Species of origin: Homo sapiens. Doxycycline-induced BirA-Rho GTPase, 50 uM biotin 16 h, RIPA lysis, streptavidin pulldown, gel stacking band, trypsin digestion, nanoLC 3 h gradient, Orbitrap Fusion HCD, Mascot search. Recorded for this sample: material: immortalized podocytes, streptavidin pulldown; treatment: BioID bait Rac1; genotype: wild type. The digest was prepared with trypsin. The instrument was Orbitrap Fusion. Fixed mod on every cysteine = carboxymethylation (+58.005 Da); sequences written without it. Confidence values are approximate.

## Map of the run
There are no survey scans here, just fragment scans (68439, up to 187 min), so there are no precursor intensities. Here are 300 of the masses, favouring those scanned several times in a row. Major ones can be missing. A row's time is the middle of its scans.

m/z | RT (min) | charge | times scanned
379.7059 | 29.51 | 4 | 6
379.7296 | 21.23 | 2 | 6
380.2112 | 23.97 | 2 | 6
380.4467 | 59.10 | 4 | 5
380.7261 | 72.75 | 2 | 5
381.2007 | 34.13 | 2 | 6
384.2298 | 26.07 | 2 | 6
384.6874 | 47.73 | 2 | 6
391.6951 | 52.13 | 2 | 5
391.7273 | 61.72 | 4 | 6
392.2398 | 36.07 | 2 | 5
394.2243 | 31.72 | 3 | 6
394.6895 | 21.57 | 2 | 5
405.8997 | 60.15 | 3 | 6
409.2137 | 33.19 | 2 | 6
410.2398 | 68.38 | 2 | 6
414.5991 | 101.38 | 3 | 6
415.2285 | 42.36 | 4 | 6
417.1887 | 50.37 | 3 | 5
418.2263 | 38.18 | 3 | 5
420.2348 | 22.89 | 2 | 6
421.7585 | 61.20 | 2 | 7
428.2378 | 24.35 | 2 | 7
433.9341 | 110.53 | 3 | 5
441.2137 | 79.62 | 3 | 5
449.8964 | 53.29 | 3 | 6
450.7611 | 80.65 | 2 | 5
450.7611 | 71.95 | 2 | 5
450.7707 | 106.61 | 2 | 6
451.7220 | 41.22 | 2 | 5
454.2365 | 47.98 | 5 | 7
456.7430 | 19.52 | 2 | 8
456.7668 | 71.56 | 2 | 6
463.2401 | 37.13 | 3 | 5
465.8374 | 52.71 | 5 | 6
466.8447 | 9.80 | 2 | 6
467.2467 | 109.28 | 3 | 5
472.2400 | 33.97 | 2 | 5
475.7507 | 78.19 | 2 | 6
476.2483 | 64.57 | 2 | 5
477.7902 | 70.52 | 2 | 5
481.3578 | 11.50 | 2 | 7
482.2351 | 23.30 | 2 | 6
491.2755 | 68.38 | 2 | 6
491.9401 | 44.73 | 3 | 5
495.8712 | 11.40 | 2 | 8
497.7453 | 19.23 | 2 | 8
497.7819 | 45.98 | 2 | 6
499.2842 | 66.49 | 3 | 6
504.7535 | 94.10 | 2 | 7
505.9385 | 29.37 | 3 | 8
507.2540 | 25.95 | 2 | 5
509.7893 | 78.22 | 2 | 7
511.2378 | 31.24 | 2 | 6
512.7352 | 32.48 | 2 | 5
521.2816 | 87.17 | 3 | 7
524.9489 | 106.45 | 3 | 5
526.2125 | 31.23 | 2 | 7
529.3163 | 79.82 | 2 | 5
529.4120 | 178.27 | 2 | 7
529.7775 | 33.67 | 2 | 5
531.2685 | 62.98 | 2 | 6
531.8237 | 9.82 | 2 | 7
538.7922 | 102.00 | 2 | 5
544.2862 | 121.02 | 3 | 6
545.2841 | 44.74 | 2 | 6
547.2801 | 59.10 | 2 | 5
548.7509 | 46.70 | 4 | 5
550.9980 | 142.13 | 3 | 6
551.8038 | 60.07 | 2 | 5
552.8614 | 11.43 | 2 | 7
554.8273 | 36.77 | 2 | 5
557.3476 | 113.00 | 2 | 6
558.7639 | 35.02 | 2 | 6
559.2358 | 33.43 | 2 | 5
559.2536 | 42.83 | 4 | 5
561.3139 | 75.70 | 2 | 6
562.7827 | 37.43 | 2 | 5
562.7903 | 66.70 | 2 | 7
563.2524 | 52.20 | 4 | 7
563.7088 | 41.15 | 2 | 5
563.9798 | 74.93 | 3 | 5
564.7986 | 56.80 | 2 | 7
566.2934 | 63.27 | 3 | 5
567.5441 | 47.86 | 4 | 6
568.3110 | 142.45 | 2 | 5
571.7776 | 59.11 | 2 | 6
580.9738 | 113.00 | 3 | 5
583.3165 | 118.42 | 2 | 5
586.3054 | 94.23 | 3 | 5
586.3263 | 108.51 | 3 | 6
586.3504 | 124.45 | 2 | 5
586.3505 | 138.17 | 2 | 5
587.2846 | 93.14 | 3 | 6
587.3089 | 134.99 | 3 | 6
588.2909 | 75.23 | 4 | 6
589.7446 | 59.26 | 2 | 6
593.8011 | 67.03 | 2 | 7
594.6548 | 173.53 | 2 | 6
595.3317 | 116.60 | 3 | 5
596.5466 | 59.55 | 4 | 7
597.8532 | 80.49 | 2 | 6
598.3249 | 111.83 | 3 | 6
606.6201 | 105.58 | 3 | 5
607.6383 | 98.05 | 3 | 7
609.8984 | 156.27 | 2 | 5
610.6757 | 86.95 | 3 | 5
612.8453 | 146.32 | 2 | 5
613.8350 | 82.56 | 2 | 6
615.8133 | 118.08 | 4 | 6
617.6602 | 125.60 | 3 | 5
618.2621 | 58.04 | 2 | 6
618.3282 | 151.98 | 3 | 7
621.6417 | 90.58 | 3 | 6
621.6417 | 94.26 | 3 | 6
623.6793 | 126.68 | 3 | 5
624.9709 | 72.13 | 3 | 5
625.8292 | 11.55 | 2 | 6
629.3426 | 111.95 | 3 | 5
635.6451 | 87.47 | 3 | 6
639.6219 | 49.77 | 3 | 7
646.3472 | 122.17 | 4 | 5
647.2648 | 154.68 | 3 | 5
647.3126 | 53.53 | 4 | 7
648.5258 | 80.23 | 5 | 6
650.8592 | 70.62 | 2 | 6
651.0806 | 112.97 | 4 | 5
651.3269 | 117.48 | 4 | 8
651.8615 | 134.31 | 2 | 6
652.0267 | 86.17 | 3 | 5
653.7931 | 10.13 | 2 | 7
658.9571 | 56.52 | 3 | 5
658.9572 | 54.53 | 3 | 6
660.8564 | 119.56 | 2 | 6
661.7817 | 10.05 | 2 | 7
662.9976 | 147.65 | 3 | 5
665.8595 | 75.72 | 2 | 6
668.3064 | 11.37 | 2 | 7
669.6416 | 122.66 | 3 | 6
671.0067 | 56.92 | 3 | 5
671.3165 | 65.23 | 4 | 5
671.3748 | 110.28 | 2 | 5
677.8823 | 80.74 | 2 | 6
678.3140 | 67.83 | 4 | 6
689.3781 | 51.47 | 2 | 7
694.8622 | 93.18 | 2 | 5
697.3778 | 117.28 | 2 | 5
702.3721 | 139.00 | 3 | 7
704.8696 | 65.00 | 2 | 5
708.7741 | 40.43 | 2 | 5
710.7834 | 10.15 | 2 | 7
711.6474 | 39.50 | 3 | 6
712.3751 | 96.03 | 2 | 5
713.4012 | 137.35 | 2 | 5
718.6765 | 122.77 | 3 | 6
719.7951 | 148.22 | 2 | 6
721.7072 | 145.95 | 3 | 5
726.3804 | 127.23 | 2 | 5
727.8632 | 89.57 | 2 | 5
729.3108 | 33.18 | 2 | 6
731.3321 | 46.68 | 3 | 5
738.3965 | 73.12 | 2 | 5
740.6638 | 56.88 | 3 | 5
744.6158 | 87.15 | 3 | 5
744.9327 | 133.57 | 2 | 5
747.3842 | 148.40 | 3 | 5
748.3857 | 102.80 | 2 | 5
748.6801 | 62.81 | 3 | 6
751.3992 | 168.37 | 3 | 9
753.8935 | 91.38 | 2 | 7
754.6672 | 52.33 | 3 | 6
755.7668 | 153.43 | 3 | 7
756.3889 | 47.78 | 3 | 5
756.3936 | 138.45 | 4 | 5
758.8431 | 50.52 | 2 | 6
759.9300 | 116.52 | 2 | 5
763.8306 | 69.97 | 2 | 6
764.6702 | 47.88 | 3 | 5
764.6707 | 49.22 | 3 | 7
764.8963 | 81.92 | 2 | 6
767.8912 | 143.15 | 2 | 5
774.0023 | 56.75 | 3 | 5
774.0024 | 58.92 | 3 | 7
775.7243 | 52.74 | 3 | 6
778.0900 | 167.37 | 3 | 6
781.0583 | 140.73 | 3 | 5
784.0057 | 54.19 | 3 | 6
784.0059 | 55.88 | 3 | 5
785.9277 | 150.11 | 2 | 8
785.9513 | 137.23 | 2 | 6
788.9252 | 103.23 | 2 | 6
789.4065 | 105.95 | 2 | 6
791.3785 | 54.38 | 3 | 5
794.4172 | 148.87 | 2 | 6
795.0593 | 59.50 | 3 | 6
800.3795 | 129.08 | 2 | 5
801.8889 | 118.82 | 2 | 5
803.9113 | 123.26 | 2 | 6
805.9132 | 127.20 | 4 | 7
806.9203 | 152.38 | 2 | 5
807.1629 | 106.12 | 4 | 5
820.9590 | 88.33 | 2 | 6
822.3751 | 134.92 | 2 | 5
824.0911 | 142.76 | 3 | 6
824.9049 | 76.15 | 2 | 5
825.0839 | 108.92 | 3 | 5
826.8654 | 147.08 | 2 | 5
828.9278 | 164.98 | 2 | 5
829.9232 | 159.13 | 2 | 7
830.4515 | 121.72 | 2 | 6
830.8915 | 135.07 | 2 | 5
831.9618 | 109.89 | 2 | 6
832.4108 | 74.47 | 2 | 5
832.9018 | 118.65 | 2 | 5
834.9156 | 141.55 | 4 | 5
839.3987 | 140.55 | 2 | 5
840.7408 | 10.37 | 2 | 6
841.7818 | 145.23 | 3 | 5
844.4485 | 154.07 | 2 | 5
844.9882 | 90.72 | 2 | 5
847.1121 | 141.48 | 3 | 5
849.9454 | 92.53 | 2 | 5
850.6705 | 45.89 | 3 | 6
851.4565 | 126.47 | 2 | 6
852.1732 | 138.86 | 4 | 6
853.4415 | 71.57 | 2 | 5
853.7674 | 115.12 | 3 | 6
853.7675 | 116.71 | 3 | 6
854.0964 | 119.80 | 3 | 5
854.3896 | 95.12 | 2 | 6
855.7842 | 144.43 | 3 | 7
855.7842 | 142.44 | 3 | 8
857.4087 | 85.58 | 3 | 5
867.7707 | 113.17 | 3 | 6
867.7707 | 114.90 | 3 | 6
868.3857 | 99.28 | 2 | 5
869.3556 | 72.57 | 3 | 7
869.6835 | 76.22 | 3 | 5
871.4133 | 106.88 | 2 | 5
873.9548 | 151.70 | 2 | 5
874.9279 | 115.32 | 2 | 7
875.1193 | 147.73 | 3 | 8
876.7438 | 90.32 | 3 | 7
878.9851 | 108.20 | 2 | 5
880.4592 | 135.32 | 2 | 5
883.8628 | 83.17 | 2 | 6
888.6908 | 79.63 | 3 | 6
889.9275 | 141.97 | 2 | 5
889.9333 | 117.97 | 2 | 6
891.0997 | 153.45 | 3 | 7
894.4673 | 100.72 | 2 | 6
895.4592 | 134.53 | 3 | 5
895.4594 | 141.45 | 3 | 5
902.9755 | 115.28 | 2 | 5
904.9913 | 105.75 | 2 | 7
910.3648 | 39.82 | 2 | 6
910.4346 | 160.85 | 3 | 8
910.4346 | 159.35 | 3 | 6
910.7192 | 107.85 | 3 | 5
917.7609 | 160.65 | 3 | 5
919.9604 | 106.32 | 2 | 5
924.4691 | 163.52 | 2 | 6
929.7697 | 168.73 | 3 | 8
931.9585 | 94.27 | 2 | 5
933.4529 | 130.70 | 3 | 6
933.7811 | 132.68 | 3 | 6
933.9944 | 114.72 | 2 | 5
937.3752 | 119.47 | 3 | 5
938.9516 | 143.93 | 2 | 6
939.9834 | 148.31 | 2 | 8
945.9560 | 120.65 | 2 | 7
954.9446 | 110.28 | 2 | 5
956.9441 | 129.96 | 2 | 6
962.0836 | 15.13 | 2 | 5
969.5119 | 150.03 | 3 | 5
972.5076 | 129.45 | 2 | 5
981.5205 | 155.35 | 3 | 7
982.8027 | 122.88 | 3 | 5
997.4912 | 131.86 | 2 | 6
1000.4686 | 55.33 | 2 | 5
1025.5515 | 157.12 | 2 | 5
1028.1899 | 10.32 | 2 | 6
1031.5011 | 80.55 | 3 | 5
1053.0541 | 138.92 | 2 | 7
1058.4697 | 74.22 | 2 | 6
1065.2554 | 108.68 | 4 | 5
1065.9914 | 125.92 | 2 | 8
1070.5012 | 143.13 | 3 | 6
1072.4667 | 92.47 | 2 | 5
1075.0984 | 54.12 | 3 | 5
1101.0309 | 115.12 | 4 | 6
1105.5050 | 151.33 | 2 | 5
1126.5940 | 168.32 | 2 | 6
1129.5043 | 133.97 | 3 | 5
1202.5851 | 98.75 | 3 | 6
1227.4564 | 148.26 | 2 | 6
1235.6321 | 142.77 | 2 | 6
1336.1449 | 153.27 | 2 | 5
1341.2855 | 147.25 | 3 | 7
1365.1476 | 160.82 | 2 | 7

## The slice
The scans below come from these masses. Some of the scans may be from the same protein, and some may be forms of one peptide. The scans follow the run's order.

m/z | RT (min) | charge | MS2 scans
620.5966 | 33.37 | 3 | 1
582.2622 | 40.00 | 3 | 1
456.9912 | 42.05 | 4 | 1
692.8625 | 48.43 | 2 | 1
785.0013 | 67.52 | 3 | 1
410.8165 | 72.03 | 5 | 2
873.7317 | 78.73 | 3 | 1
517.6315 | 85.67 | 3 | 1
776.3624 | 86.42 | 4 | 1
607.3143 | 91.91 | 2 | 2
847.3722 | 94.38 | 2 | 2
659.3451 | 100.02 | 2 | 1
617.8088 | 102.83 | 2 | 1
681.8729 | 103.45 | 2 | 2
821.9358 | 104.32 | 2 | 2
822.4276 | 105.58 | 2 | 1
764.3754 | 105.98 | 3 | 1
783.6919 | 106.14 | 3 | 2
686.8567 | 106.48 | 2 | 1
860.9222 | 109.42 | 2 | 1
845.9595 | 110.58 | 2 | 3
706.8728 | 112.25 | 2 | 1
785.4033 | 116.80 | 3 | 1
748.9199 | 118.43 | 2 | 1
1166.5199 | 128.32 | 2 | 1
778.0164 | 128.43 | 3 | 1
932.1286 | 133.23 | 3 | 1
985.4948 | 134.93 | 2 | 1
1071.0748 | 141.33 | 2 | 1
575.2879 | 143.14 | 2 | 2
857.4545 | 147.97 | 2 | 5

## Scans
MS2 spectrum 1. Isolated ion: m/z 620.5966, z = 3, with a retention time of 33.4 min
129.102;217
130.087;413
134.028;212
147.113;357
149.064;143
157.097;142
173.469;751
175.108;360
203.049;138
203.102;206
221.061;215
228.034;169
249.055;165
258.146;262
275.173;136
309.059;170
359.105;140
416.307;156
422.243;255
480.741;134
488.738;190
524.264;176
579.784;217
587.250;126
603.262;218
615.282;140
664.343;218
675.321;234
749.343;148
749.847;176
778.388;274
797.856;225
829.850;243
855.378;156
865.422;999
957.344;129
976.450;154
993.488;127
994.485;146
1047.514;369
Peak annotations: 175.108 a(2); 203.102 b(2); 416.307 y(3); 524.264 y(9)(2+); 579.784 y(10)-NH3(2+); 675.321 y(12)(2+); 957.344 b(9); 1047.514 y(9)
Shortlist: {"TTCM[Oxidation]SSQGSDDEQIKR": "90%"}
Protein: Septin-10 (SEPTIN10, Q9P0V9)

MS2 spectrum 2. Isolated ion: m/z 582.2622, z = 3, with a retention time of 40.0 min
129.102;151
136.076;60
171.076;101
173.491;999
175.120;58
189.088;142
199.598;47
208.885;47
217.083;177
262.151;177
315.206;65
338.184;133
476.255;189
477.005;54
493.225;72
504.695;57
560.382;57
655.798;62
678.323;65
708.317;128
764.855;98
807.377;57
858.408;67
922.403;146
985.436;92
Peak annotations: 175.120 y(1); 189.088 a(2); 217.083 b(2); 262.151 y(2); 493.225 y(8)(2+); 655.798 y(11)-H2O(2+); 708.317 y(12)(2+); 764.855 y(13)(2+); 985.436 y(8)
Shortlist: {"SELSQSQHEVNEDSR": "90%"}
Protein: Colorectal mutant cancer protein (MCC, P23508)

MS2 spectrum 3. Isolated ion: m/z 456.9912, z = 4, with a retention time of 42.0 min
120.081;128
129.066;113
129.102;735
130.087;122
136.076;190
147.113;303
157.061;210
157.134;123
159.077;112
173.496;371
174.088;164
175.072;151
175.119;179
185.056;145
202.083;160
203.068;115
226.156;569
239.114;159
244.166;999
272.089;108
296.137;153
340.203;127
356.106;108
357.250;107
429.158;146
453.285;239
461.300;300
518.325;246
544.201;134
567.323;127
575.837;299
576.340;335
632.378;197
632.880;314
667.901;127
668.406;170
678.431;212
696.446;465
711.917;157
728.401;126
Peak annotations: 129.102 y(1)-H2O; 130.087 y(1)-NH3; 147.113 y(1); 157.061 internal SS-H2O; 159.077 internal SA; 174.088 a(2); 175.072 internal SS; 185.056 b(2)-NH3; 202.083 b(2); 203.068 internal SD; 226.156 y(2)-H2O; 244.166 y(2); 272.089 b(3)-NH3; 340.203 internal NPK; 357.250 y(3); 453.285 internal PNKL; 461.300 y(8)(2+); 518.325 y(9)(2+); 544.201 b(6)-H2O; 567.323 y(10)-NH3(2+); 575.837 y(10)(2+); 576.340 y(10)(2+) iso1; 632.378 y(11)(2+); 667.901 y(12)(2+); 668.406 y(12)(2+) iso1; 678.431 internal PKPNKL; 696.446 y(6)
Shortlist: {"NSSDSAIDNPKPNKLPK": "99%"}
Protein: Transcriptional regulator ATRX (ATRX, P46100)

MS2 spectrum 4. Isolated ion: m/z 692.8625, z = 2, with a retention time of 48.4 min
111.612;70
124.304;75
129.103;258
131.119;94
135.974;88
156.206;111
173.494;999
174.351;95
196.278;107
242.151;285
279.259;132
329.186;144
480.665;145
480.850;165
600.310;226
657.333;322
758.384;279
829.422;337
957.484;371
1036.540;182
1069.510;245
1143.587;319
Peak annotations: 242.151 b(2); 329.186 b(3); 600.310 y(6); 657.333 y(7); 758.384 y(8); 829.422 y(9); 957.484 y(10); 1143.587 y(12)
Shortlist: {"LQSVQATGPSSPGR": "99%"}
Protein: Colorectal mutant cancer protein (MCC, P23508)

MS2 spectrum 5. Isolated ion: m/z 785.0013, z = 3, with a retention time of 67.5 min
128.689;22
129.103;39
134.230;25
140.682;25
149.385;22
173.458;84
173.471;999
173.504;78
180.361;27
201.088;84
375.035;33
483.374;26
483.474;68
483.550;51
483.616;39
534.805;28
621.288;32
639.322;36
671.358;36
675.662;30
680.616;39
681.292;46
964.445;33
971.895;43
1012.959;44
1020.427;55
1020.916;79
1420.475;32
Peak annotations: 129.103 y(1)-H2O; 201.088 b(2); 680.616 y(17)(3+); 971.895 y(16)(2+); 1020.427 y(17)(2+)
Shortlist: {"AEIPCEDEQEQEHNGPLDNK": "60%", "another sequence or form": "40%"}
Protein: SRSF protein kinase 1 (SRPK1, Q96SB4), if the peptide is right

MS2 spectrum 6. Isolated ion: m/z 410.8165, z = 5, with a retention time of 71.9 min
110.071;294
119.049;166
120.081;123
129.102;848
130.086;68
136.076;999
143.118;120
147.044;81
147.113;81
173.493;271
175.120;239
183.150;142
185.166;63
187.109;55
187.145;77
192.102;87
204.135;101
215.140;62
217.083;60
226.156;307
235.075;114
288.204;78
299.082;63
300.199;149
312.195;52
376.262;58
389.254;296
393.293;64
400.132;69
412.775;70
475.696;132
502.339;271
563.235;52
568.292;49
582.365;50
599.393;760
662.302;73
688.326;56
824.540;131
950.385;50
Peak annotations: 110.071 imm(H); 136.076 imm(Y); 175.120 y(1); 187.145 internal LT-CO; 215.140 internal LT; 226.156 internal PK; 288.204 y(2); 299.082 internal CH; 300.199 y(5)(2+); 312.195 internal PLT; 389.254 y(3); 400.132 internal TCH; 412.775 y(7)(2+); 502.339 y(4); 582.365 y(5)-NH3; 599.393 y(5); 662.302 b(11)(2+); 824.540 y(7)
Shortlist: {"YTCHVQHEGLPKPLTLR": "90%"}
Protein: HLA class I histocompatibility antigen, A alpha chain (HLA-A, P04439) (or a close relative)

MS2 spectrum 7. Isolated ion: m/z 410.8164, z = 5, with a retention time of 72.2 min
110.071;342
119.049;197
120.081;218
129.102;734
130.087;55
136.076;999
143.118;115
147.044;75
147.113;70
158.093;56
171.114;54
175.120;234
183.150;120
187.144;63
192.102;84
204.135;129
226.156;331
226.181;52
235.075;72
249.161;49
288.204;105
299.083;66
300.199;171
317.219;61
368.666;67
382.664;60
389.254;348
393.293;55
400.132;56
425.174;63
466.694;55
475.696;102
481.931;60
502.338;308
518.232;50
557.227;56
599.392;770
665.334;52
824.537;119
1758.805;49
The same precursor as scan 6 and at about the same time. The peaks in common include scan 6's y(1), y(2), y(3), y(4), y(5), y(5)(2+) and y(7).
Peak annotations: 110.071 imm(H); 136.076 imm(Y); 143.118 internal GL-CO; 158.093 y(1)-NH3; 171.114 internal GL; 175.120 y(1); 226.156 internal PK; 288.204 y(2); 299.083 internal CH; 300.199 y(5)(2+); 389.254 y(3); 400.132 internal TCH; 502.338 y(4); 557.227 b(9)(2+); 599.392 y(5); 824.537 y(7)
Shortlist: {"YTCHVQHEGLPKPLTLR": "90%"}
Protein: HLA class I histocompatibility antigen, A alpha chain (HLA-A, P04439) (or a close relative)

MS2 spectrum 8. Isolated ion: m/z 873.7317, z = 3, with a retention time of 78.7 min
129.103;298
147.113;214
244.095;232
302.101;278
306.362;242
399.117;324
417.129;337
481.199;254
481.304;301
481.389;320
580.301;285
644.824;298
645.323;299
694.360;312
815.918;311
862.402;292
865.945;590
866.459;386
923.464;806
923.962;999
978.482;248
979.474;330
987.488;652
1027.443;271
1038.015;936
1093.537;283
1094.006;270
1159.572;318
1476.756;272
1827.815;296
Peak annotations: 129.103 y(1)-H2O; 147.113 y(1); 244.095 internal DQ; 302.101 b(3); 399.117 b(4)-H2O; 417.129 b(4); 580.301 y(11)(2+); 644.824 y(12)(2+); 645.323 y(12)(2+) iso1; 694.360 y(13)(2+); 865.945 y(16)(2+); 923.464 y(17)(2+); 923.962 y(17)(2+) iso1; 978.482 y(18)-H2O(2+); 987.488 y(18)(2+); 1038.015 y(19)(2+); 1093.537 y(20)-NH3(2+)
Shortlist: {"DGEDQTQDTELVETRPAGD[Dehydrated]GTFQK": "15%", "DGEDQTQDTELVET[Dehydrated]RPAGDGTFQK": "10%", "DGEDQTQDTELVETRPAGDGT[Dehydrated]FQK": "10%", "another sequence or form": "65%"}
The peaks do not settle the modification site.
Protein: HLA class I histocompatibility antigen, A alpha chain (HLA-A, P04439) (or a close relative), if the peptide is right

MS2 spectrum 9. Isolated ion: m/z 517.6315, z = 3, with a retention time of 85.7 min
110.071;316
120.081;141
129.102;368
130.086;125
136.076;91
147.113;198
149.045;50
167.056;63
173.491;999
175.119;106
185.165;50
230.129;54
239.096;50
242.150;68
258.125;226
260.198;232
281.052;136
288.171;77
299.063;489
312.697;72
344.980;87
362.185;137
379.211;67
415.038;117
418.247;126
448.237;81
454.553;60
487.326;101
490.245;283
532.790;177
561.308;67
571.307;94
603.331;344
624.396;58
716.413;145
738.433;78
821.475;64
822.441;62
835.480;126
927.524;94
Peak annotations: 110.071 imm(H); 129.102 y(1)-H2O; 130.086 y(1)-NH3; 147.113 y(1); 312.697 y(5)(2+); 362.185 b(3); 379.211 internal LHQ; 418.247 y(7)(2+); 487.326 y(4); 490.245 b(4); 532.790 b(9)(2+); 603.331 b(5); 624.396 y(5); 716.413 b(6); 738.433 y(6); 835.480 y(7); 927.524 b(8)
Shortlist: {"[Gln->pyro-Glu]-QLHQLLPNHVLQK": "98%"}
Protein: Poly(A) polymerase alpha (PAPOLA, P51003)

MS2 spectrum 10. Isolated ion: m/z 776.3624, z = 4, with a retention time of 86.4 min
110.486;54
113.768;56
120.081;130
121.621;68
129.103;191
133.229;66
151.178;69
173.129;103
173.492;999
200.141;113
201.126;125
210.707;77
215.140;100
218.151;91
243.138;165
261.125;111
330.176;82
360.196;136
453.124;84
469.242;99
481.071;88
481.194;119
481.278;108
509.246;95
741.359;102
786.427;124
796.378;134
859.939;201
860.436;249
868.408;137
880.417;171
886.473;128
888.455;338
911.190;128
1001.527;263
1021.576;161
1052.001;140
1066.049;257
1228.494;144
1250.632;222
Peak annotations: 120.081 imm(F); 129.103 y(1)-H2O; 200.141 y(2)-H2O; 201.126 y(2)-NH3; 218.151 y(2); 469.242 internal PENK; 859.939 y(15)(2+); 860.436 y(15)(2+) iso1; 868.408 y(7); 888.455 y(16)(2+); 1228.494 b(10); 1250.632 y(11)
Shortlist: {"CKLEEM[Oxidation]GFTDVGPENKPVSVQETYEAK": "60%", "another sequence or form": "40%"}
Protein: Septin-10 (SEPTIN10, Q9P0V9), if the peptide is right

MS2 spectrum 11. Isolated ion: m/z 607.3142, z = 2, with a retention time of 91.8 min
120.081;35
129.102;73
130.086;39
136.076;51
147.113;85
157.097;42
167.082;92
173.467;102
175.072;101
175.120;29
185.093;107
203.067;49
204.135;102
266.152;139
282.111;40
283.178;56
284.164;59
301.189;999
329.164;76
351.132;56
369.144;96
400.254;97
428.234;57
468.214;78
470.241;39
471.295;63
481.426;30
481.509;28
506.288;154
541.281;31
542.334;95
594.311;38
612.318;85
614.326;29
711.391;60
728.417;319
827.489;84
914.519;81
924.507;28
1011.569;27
Peak annotations: 129.102 y(1)-H2O; 130.086 y(1)-NH3; 147.113 y(1); 157.097 internal SP-CO; 167.082 internal SP-H2O; 175.072 a(2); 185.093 internal SP; 203.067 b(2); 204.135 y(2); 282.111 b(3)-H2O; 283.178 y(3)-H2O; 284.164 y(3)-NH3; 301.189 y(3); 329.164 internal WAA; 369.144 b(4)-H2O; 400.254 y(4); 428.234 internal VWAA; 468.214 b(5)-H2O; 470.241 internal PSVW; 471.295 y(5); 506.288 y(10)(2+); 541.281 internal PSVWA; 542.334 y(6); 612.318 internal PSVWAA; 711.391 y(7)-NH3; 728.417 y(7); 827.489 y(8); 914.519 y(9); 1011.569 y(10)
Shortlist: {"DSPSVWAAVPGK": "99%"}
Protein: Profilin-1 (PFN1, P07737)

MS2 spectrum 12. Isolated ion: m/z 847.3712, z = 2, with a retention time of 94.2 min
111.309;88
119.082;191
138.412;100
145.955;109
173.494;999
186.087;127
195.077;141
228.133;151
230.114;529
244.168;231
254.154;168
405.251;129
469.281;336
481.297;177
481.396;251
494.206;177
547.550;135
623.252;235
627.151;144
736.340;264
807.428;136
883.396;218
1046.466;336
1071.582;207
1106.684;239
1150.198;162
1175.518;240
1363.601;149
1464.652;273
Peak annotations: 230.114 b(2); 494.206 y(4); 623.252 y(5); 736.340 y(6); 883.396 y(7); 1046.466 y(8); 1175.518 y(9); 1363.601 y(11); 1464.652 y(12)
Shortlist: {"TQTSTEYFLEACSR": "99%"}
Protein: Pleckstrin-2 (PLEK2, Q9NYT0)

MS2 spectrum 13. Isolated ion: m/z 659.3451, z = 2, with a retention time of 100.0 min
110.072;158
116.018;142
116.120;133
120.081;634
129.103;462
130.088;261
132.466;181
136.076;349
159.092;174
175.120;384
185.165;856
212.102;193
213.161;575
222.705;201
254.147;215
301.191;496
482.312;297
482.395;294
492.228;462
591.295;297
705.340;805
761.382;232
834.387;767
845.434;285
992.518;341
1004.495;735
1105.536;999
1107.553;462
Peak annotations: 175.120 y(1); 185.165 a(2); 213.161 b(2); 492.228 y(4); 591.295 y(5); 705.340 y(6); 834.387 y(7); 1004.495 y(9); 1105.536 y(10)
Shortlist: {"VLTGLENVVCGR": "99%"}
Protein: Colorectal mutant cancer protein (MCC, P23508)

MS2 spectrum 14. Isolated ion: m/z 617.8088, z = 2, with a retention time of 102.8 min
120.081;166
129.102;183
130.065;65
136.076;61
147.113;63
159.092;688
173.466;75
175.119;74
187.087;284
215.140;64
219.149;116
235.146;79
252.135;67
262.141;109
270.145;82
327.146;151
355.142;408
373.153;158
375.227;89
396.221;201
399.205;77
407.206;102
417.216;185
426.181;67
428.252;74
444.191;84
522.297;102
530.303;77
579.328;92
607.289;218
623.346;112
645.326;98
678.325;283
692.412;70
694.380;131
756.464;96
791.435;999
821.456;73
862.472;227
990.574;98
Peak annotations: 120.081 imm(F); 129.102 y(1)-H2O; 147.113 y(1); 159.092 imm(W); 252.135 internal PAT-H2O; 262.141 y(2); 270.145 internal PAT; 355.142 b(3)-H2O; 373.153 b(3); 375.227 y(3); 396.221 y(7)(2+); 417.216 internal PATF; 426.181 b(4)-H2O; 444.191 b(4); 522.297 y(4); 530.303 internal PATFI; 623.346 y(5); 645.326 internal PATFID; 694.380 y(6); 791.435 y(7); 862.472 y(8)
Shortlist: {"EGWAPATFIDK": "99%"}
Protein: SH3 and PX domain-containing protein 2B (SH3PXD2B, A1X283)

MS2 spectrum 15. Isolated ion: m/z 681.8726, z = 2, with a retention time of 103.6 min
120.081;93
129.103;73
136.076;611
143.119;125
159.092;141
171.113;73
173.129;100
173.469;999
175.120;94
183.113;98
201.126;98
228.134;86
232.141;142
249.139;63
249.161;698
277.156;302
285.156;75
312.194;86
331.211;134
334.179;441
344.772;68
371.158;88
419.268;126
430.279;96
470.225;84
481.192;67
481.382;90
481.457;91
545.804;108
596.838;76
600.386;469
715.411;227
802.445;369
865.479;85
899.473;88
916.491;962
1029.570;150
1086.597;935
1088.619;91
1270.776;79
Peak annotations: 136.076 imm(Y); 143.119 internal LG-CO; 171.113 internal LG; 175.120 y(1); 228.134 internal IN; 232.141 y(2); 249.161 a(2); 277.156 b(2); 285.156 internal GIN; 331.211 y(3); 334.179 b(3); 430.279 y(4); 600.386 y(6); 715.411 y(7); 802.445 y(8); 916.491 y(9); 1029.570 y(10); 1086.597 y(11)
Shortlist: {"YLGINSDGLVVGR": "99%"}
Protein: Protein FRG1 (FRG1, Q14331)

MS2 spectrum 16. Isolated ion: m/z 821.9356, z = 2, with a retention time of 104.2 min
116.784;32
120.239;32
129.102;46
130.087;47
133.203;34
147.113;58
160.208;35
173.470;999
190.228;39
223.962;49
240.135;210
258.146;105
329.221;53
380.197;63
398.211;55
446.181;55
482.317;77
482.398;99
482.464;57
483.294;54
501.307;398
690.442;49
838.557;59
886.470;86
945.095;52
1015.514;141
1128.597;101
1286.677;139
Peak annotations: 129.102 y(1)-H2O; 130.087 y(1)-NH3; 147.113 y(1); 240.135 b(3)-H2O; 258.146 b(3); 483.294 y(5)-H2O; 501.307 y(5); 886.470 y(9); 1015.514 y(10); 1128.597 y(11); 1286.677 y(13)
Shortlist: {"GSLVSALEDNGVPTGVK": "90%"}
Protein: Pleckstrin-2 (PLEK2, Q9NYT0)

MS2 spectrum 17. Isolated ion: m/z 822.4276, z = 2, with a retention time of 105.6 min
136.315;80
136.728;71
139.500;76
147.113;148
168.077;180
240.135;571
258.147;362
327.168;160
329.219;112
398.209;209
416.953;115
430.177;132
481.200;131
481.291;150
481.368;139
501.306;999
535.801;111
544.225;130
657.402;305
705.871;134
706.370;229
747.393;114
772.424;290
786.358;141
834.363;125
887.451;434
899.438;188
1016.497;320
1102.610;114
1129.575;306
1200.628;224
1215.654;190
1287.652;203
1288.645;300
Compared with scan 16, this peptide measures about 0.98 Da heavier. Shared peaks include scan 16's b(3), y(1) and y(5). Shifted by that mass: that scan's y(9) to 887.451, y(10) to 1016.497, y(11) to 1129.575, y(13) to 1287.652.
Peak annotations: 147.113 y(1); 240.135 b(3)-H2O; 258.147 b(3); 501.306 y(5); 657.402 y(7); 772.424 y(8); 887.451 y(9); 1016.497 y(10); 1129.575 y(11); 1200.628 y(12); 1287.652 y(13); 1288.645 y(13) iso1
Shortlist: {"GSLVSALEDN[Deamidated]GVPTGVK": "99%"}
Protein: Pleckstrin-2 (PLEK2, Q9NYT0)

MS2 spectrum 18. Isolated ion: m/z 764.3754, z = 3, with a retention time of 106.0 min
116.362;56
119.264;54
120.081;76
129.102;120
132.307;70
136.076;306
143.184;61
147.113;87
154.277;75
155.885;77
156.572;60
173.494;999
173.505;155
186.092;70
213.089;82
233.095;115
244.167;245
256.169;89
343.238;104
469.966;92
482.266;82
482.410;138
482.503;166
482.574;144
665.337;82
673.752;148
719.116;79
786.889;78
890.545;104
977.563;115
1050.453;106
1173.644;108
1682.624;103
Peak annotations: 129.102 y(1)-H2O; 136.076 imm(Y); 147.113 y(1); 244.167 y(2); 343.238 y(3); 890.545 y(8); 977.563 y(9); 1050.453 b(10)
Shortlist: {"KLDDSCSGSVTYSYSALIVPK": "90%"}
Protein: Transcriptional regulator ATRX (ATRX, P46100)

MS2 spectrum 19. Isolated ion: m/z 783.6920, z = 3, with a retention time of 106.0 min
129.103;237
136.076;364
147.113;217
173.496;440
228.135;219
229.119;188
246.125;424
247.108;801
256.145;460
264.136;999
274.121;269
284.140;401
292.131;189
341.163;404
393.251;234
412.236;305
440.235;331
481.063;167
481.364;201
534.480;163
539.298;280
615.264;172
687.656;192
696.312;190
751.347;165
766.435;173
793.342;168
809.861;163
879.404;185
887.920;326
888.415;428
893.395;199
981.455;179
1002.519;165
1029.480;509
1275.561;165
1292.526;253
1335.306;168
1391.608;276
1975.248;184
Peak annotations: 129.103 y(1)-H2O; 136.076 imm(Y); 147.113 y(1); 228.135 internal VQ; 229.119 internal VE; 246.125 y(4)-NH3(2+); 256.145 internal PW-CO; 264.136 a(2); 274.121 b(2)-H2O; 284.140 internal PW; 292.131 b(2); 341.163 internal PWG; 393.251 y(3); 440.235 internal PWGV; 539.298 internal PWGVV; 615.264 b(5)-NH3; 696.312 y(11)(2+); 809.861 y(13)(2+); 879.404 y(15)-NH3(2+); 887.920 y(15)(2+); 888.415 y(15)(2+) iso1; 1029.480 y(17)(2+); 1292.526 y(10); 1391.608 y(11)
Shortlist: {"QYPWGVVQVENENHCDFVK": "90%"}
Protein: Septin-10 (SEPTIN10, Q9P0V9) (or a close relative)

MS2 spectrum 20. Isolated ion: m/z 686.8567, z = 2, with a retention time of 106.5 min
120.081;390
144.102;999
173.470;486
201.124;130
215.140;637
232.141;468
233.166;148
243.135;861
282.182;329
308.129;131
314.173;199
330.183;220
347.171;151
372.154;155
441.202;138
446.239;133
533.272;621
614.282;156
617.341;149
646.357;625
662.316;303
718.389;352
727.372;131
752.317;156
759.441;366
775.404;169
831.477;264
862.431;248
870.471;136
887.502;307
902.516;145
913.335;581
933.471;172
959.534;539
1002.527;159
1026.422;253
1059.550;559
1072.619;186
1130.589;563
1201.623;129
Peak annotations: none
Shortlist: unassigned

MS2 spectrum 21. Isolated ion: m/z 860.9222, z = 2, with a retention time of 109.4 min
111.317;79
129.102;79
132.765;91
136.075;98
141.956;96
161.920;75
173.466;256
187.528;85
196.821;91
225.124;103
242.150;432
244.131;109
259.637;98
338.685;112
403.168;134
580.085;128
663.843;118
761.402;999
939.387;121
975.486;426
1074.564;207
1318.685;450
Peak annotations: 136.075 imm(Y); 225.124 b(2)-NH3; 242.150 b(2); 403.168 b(3); 761.402 y(7); 975.486 y(9); 1074.564 y(10); 1318.685 y(12)
Shortlist: {"LQCPFVDVPAGTYPR": "90%"}
Protein: Rho GTPase-activating protein 5 (ARHGAP5, Q13017)

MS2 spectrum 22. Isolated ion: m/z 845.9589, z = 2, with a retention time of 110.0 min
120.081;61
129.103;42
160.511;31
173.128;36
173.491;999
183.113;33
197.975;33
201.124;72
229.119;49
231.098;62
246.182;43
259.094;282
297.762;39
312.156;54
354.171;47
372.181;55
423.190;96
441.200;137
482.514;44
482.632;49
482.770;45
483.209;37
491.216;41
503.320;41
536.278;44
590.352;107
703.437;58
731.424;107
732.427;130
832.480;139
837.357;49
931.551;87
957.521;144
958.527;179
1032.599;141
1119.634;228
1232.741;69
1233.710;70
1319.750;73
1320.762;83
Peak annotations: 129.103 y(1)-H2O; 231.098 a(2); 246.182 y(2); 259.094 b(2); 354.171 b(3)-H2O; 372.181 b(3); 441.200 b(4)-H2O; 503.320 y(5); 590.352 y(6); 703.437 y(7); 832.480 y(8); 931.551 y(9); 1032.599 y(10); 1119.634 y(11); 1319.750 y(13); 1320.762 y(13) iso1
Shortlist: {"EEISLSTVELSGTVVK": "99%"}
Protein: Pleckstrin-2 (PLEK2, Q9NYT0)

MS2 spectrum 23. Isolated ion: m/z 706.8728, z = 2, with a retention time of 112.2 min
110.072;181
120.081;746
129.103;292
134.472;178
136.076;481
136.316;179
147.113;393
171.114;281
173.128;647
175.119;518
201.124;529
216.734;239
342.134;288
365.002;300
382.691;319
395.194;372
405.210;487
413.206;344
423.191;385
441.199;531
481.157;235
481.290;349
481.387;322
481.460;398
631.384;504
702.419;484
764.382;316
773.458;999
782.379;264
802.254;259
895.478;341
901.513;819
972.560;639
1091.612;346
Peak annotations: 171.114 internal VA; 173.128 internal TV-CO; 175.119 y(1); 201.124 internal TV; 342.134 b(3); 405.210 y(3); 413.206 a(4); 423.191 b(4)-H2O; 441.199 b(4); 631.384 y(5); 702.419 y(6); 773.458 y(7); 782.379 b(8); 901.513 y(8); 972.560 y(9)
Shortlist: {"[Gln->pyro-Glu]-QETVAQAALLTER": "99%"}
Protein: Kinesin-like protein KIFC1 (KIFC1, Q9BW19)

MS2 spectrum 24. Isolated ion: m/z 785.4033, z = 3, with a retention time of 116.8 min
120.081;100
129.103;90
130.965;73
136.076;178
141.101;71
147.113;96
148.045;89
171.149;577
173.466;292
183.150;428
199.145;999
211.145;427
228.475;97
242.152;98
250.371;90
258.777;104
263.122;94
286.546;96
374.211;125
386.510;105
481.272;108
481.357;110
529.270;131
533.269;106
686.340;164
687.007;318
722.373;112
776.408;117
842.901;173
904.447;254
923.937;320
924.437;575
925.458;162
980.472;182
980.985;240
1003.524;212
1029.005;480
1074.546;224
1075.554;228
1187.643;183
Peak annotations: 120.081 imm(F); 129.103 y(1)-H2O; 136.076 imm(Y); 147.113 y(1); 171.149 a(2); 183.150 internal PI-CO; 199.145 b(2); 211.145 internal PI; 374.211 internal PIY; 529.270 y(9)-NH3(2+); 686.340 y(17)(3+); 904.447 y(7); 923.937 y(15)(2+); 924.437 y(15)(2+) iso1; 980.472 y(16)(2+); 1003.524 y(8); 1029.005 y(17)(2+); 1074.546 y(9); 1075.554 y(9) iso1; 1187.643 y(10)
Shortlist: {"VVVPIYCTSFLAVEEDKQQK": "90%"}
Protein: Calcium homeostasis endoplasmic reticulum protein (CHERP, Q8IWX8)

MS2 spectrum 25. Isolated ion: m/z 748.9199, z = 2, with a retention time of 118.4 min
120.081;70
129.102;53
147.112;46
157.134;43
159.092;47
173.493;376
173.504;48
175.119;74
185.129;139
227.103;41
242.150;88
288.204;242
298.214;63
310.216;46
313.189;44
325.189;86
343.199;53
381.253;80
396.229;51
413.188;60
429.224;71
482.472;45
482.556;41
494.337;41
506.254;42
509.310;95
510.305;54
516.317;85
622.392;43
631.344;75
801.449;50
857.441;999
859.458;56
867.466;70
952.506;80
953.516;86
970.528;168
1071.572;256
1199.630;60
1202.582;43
Peak annotations: 157.134 a(2); 175.119 y(1); 185.129 b(2); 227.103 internal PE; 242.150 internal LQ; 288.204 y(2); 298.214 b(3); 313.189 internal ALQ; 325.189 internal LQT-H2O; 343.199 internal LQT; 429.224 y(7)(2+); 509.310 b(5)-H2O; 516.317 y(4); 622.392 b(6)-H2O; 631.344 y(5); 857.441 y(7); 952.506 y(8)-H2O; 953.516 y(8)-H2O iso1; 970.528 y(8); 1071.572 y(9); 1199.630 y(10)
Shortlist: {"LALQTIPEDLDLR": "99%"}
Protein: Poly(A) polymerase alpha (PAPOLA, P51003) (or a close relative)

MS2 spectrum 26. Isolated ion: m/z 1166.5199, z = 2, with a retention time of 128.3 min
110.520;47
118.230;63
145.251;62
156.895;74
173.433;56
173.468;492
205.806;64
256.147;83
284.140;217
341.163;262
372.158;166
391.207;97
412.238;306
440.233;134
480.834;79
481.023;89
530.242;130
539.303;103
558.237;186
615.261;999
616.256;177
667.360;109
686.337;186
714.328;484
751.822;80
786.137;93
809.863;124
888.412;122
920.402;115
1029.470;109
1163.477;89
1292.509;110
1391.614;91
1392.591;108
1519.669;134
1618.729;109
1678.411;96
Relative to scan 19, this peptide measures about 17.03 Da lighter. Shared peaks include scan 19's y(10), y(11), y(13)(2+) and y(17)(2+).
Peak annotations: 256.147 internal PW-CO; 284.140 internal PW; 341.163 internal PWG; 372.158 b(3); 440.233 internal PWGV; 530.242 a(4); 539.303 internal PWGVV; 558.237 b(4); 615.261 b(5); 667.360 internal PWGVVQ; 686.337 a(6); 714.328 b(6); 751.822 y(12)-NH3(2+); 809.863 y(13)(2+); 920.402 y(7); 1029.470 y(17)(2+); 1163.477 y(9); 1292.509 y(10); 1391.614 y(11); 1519.669 y(12); 1618.729 y(13)
Shortlist: {"[Gln->pyro-Glu]-QYPWGVVQVENENHCDFVK": "99%"}
Protein: Septin-10 (SEPTIN10, Q9P0V9) (or a close relative)

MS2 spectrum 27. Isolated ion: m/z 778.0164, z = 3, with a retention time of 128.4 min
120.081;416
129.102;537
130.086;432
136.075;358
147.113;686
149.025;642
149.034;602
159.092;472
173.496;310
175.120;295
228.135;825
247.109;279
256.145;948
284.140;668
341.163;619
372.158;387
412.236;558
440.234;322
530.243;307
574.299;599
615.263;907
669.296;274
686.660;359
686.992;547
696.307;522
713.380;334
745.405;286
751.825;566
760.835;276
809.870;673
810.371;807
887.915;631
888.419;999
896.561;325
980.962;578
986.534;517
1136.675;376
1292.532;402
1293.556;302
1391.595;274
The same neutral mass as scan 26, in a different charge state and at about the same time. Recurring here: scan 26's b(3), b(5), y(10), y(11) and y(13)(2+).
Peak annotations: 120.081 imm(F); 129.102 y(1)-H2O; 130.086 y(1)-NH3; 136.075 imm(Y); 147.113 y(1); 159.092 imm(W); 247.109 a(2); 341.163 internal PWG; 372.158 b(3); 440.234 internal PWGV; 615.263 b(5); 669.296 y(5); 686.660 y(17)(3+); 686.992 y(17)(3+) iso1; 696.307 y(11)(2+); 751.825 y(12)-NH3(2+); 809.870 y(13)(2+); 810.371 y(13)(2+) iso1; 887.915 y(15)(2+); 888.419 y(15)(2+) iso1; 980.962 y(16)(2+); 1292.532 y(10); 1391.595 y(11)
Shortlist: {"[Gln->pyro-Glu]-QYPWGVVQVENENHCDFVK": "90%"}
Protein: Septin-10 (SEPTIN10, Q9P0V9) (or a close relative)

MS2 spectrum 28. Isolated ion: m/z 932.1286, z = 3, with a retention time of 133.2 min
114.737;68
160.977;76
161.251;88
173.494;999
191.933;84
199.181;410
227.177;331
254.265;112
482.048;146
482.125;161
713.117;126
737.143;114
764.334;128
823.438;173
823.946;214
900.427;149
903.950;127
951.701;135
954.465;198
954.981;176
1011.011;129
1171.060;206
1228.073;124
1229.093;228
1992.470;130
Peak annotations: 199.181 a(2); 227.177 b(2); 823.438 y(13)(2+); 823.946 y(13)(2+) iso1; 903.950 y(14)(2+); 954.465 y(15)(2+); 1011.011 y(16)(2+); 1228.073 y(20)(2+)
Shortlist: {"ILLDGCTITCPCLEYENRPLLIK": "90%"}
Protein: Pleckstrin-2 (PLEK2, Q9NYT0)

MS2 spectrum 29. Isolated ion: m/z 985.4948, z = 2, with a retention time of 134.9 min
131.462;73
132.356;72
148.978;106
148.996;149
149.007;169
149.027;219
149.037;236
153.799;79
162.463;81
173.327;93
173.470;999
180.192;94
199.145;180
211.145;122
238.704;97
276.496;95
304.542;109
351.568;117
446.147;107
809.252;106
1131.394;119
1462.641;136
Peak annotations: 199.145 b(2); 1462.641 y(12)
Shortlist: {"VVVPIYCTSFLAVEEDK": "60%", "another sequence or form": "40%"}
Protein: Calcium homeostasis endoplasmic reticulum protein (CHERP, Q8IWX8), if the peptide is right

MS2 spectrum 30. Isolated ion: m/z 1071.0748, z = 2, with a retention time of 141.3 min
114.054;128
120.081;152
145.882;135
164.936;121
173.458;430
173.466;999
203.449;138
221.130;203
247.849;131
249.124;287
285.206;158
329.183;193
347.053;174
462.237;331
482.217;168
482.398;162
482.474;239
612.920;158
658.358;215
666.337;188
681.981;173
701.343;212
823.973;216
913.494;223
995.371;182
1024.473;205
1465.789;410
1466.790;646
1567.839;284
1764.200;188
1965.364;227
Peak annotations: 120.081 imm(F); 221.130 a(2); 249.124 b(2); 329.183 internal NIT; 462.237 b(4); 658.358 b(6)-H2O; 701.343 y(4); 913.494 y(6); 1465.789 y(12); 1466.790 y(12) iso1
Shortlist: {"TFVNITPAEVGVLVGK[Biotin]DR": "35%", "another sequence or form": "65%"}
Protein: Profilin-1 (PFN1, P07737), if the peptide is right

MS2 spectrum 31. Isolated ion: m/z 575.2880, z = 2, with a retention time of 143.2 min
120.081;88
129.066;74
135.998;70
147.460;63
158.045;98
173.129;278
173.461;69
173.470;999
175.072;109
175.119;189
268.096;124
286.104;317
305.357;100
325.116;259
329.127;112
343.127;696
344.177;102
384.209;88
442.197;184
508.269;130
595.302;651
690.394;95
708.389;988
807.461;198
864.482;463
Peak annotations: 120.081 imm(F); 158.045 b(1); 175.119 y(1); 268.096 b(2)-H2O; 286.104 b(2); 325.116 b(3)-H2O; 343.127 b(3); 344.177 y(2)-NH3; 442.197 b(4); 508.269 y(3); 595.302 y(4); 708.389 y(5); 807.461 y(6); 864.482 y(7)
Shortlist: {"[Formyl]-EQGVLSFWR": "90%"}
Protein: ADP/ATP translocase 2 (SLC25A5, P05141) (or a close relative)

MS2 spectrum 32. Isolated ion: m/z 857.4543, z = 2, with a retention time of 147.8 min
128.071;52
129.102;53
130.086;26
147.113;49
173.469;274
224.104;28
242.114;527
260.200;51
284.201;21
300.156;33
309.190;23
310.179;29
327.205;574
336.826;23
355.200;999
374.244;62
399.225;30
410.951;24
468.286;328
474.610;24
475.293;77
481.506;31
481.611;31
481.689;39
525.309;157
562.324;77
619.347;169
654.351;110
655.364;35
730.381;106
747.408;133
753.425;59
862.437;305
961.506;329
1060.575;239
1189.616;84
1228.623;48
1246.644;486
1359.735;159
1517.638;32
Peak annotations: none
Shortlist: none found

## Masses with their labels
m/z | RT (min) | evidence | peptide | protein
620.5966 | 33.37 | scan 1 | TTCM[Oxidation]SSQGSDDEQIKR | SEPTIN10
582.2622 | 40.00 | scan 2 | SELSQSQHEVNEDSR | MCC
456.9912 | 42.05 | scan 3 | NSSDSAIDNPKPNKLPK | ATRX
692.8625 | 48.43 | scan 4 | LQSVQATGPSSPGR | MCC
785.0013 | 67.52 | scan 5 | AEIPCEDEQEQEHNGPLDNK (uncertain) | SRPK1, if the peptide is right
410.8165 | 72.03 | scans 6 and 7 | YTCHVQHEGLPKPLTLR | HLA-A (or a close relative)
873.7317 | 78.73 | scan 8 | DGEDQTQDTELVETRPAGD[Dehydrated]GTFQK (only a guess) | HLA-A (or a close relative), if the peptide is right
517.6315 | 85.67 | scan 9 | [Gln->pyro-Glu]-QLHQLLPNHVLQK | PAPOLA
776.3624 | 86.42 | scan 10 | CKLEEM[Oxidation]GFTDVGPENKPVSVQETYEAK (uncertain) | SEPTIN10, if the peptide is right
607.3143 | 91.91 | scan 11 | DSPSVWAAVPGK | PFN1
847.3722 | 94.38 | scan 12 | TQTSTEYFLEACSR | PLEK2
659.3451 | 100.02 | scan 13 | VLTGLENVVCGR | MCC
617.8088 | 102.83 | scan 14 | EGWAPATFIDK | SH3PXD2B
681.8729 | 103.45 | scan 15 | YLGINSDGLVVGR | FRG1
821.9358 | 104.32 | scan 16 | GSLVSALEDNGVPTGVK | PLEK2
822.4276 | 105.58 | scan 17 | GSLVSALEDN[Deamidated]GVPTGVK | PLEK2
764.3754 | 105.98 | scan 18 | KLDDSCSGSVTYSYSALIVPK | ATRX
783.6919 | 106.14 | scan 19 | QYPWGVVQVENENHCDFVK | SEPTIN10 (or a close relative)
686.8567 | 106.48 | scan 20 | unknown | -
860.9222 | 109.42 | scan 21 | LQCPFVDVPAGTYPR | ARHGAP5
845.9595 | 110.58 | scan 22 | EEISLSTVELSGTVVK | PLEK2
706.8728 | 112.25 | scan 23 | [Gln->pyro-Glu]-QETVAQAALLTER | KIFC1
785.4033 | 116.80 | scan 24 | VVVPIYCTSFLAVEEDKQQK | CHERP
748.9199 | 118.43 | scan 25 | LALQTIPEDLDLR | PAPOLA (or a close relative)
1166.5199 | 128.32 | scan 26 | [Gln->pyro-Glu]-QYPWGVVQVENENHCDFVK | SEPTIN10 (or a close relative)
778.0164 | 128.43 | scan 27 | [Gln->pyro-Glu]-QYPWGVVQVENENHCDFVK | SEPTIN10 (or a close relative)
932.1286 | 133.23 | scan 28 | ILLDGCTITCPCLEYENRPLLIK | PLEK2
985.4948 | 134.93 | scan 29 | VVVPIYCTSFLAVEEDK (uncertain) | CHERP, if the peptide is right
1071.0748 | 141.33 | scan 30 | TFVNITPAEVGVLVGK[Biotin]DR (only a guess) | PFN1, if the peptide is right
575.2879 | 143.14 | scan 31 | [Formyl]-EQGVLSFWR | SLC25A5 (or a close relative)
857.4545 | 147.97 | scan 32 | unknown | -

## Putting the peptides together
- Scans 1, 19, 26 and 27: 2 peptides of Septin-10 (SEPTIN10, Q9P0V9). These scans cover residues 20-35 and 279-297 of its 454 residues. 1 of the peptides could also come from a close relative. Scan 10 may belong here too.
- Scans 2, 4 and 13: 3 peptides of Colorectal mutant cancer protein (MCC, P23508). These scans cover residues 115-129, 165-176 and 284-297 of its 829 residues.
- Scans 3 and 18: 2 peptides of Transcriptional regulator ATRX (ATRX, P46100). These scans cover residues 330-350 and 702-718 of its 2492 residues.
- Scans 9 and 25: 2 peptides of Poly(A) polymerase alpha (PAPOLA, P51003). These scans cover residues 173-185 and 492-504 of its 745 residues. 1 of the peptides could also come from a close relative.
- Scans 12, 16, 17, 22 and 28: 4 peptides of Pleckstrin-2 (PLEK2, Q9NYT0). These scans cover residues 51-73, 76-89, 235-250 and 298-314 of its 353 residues.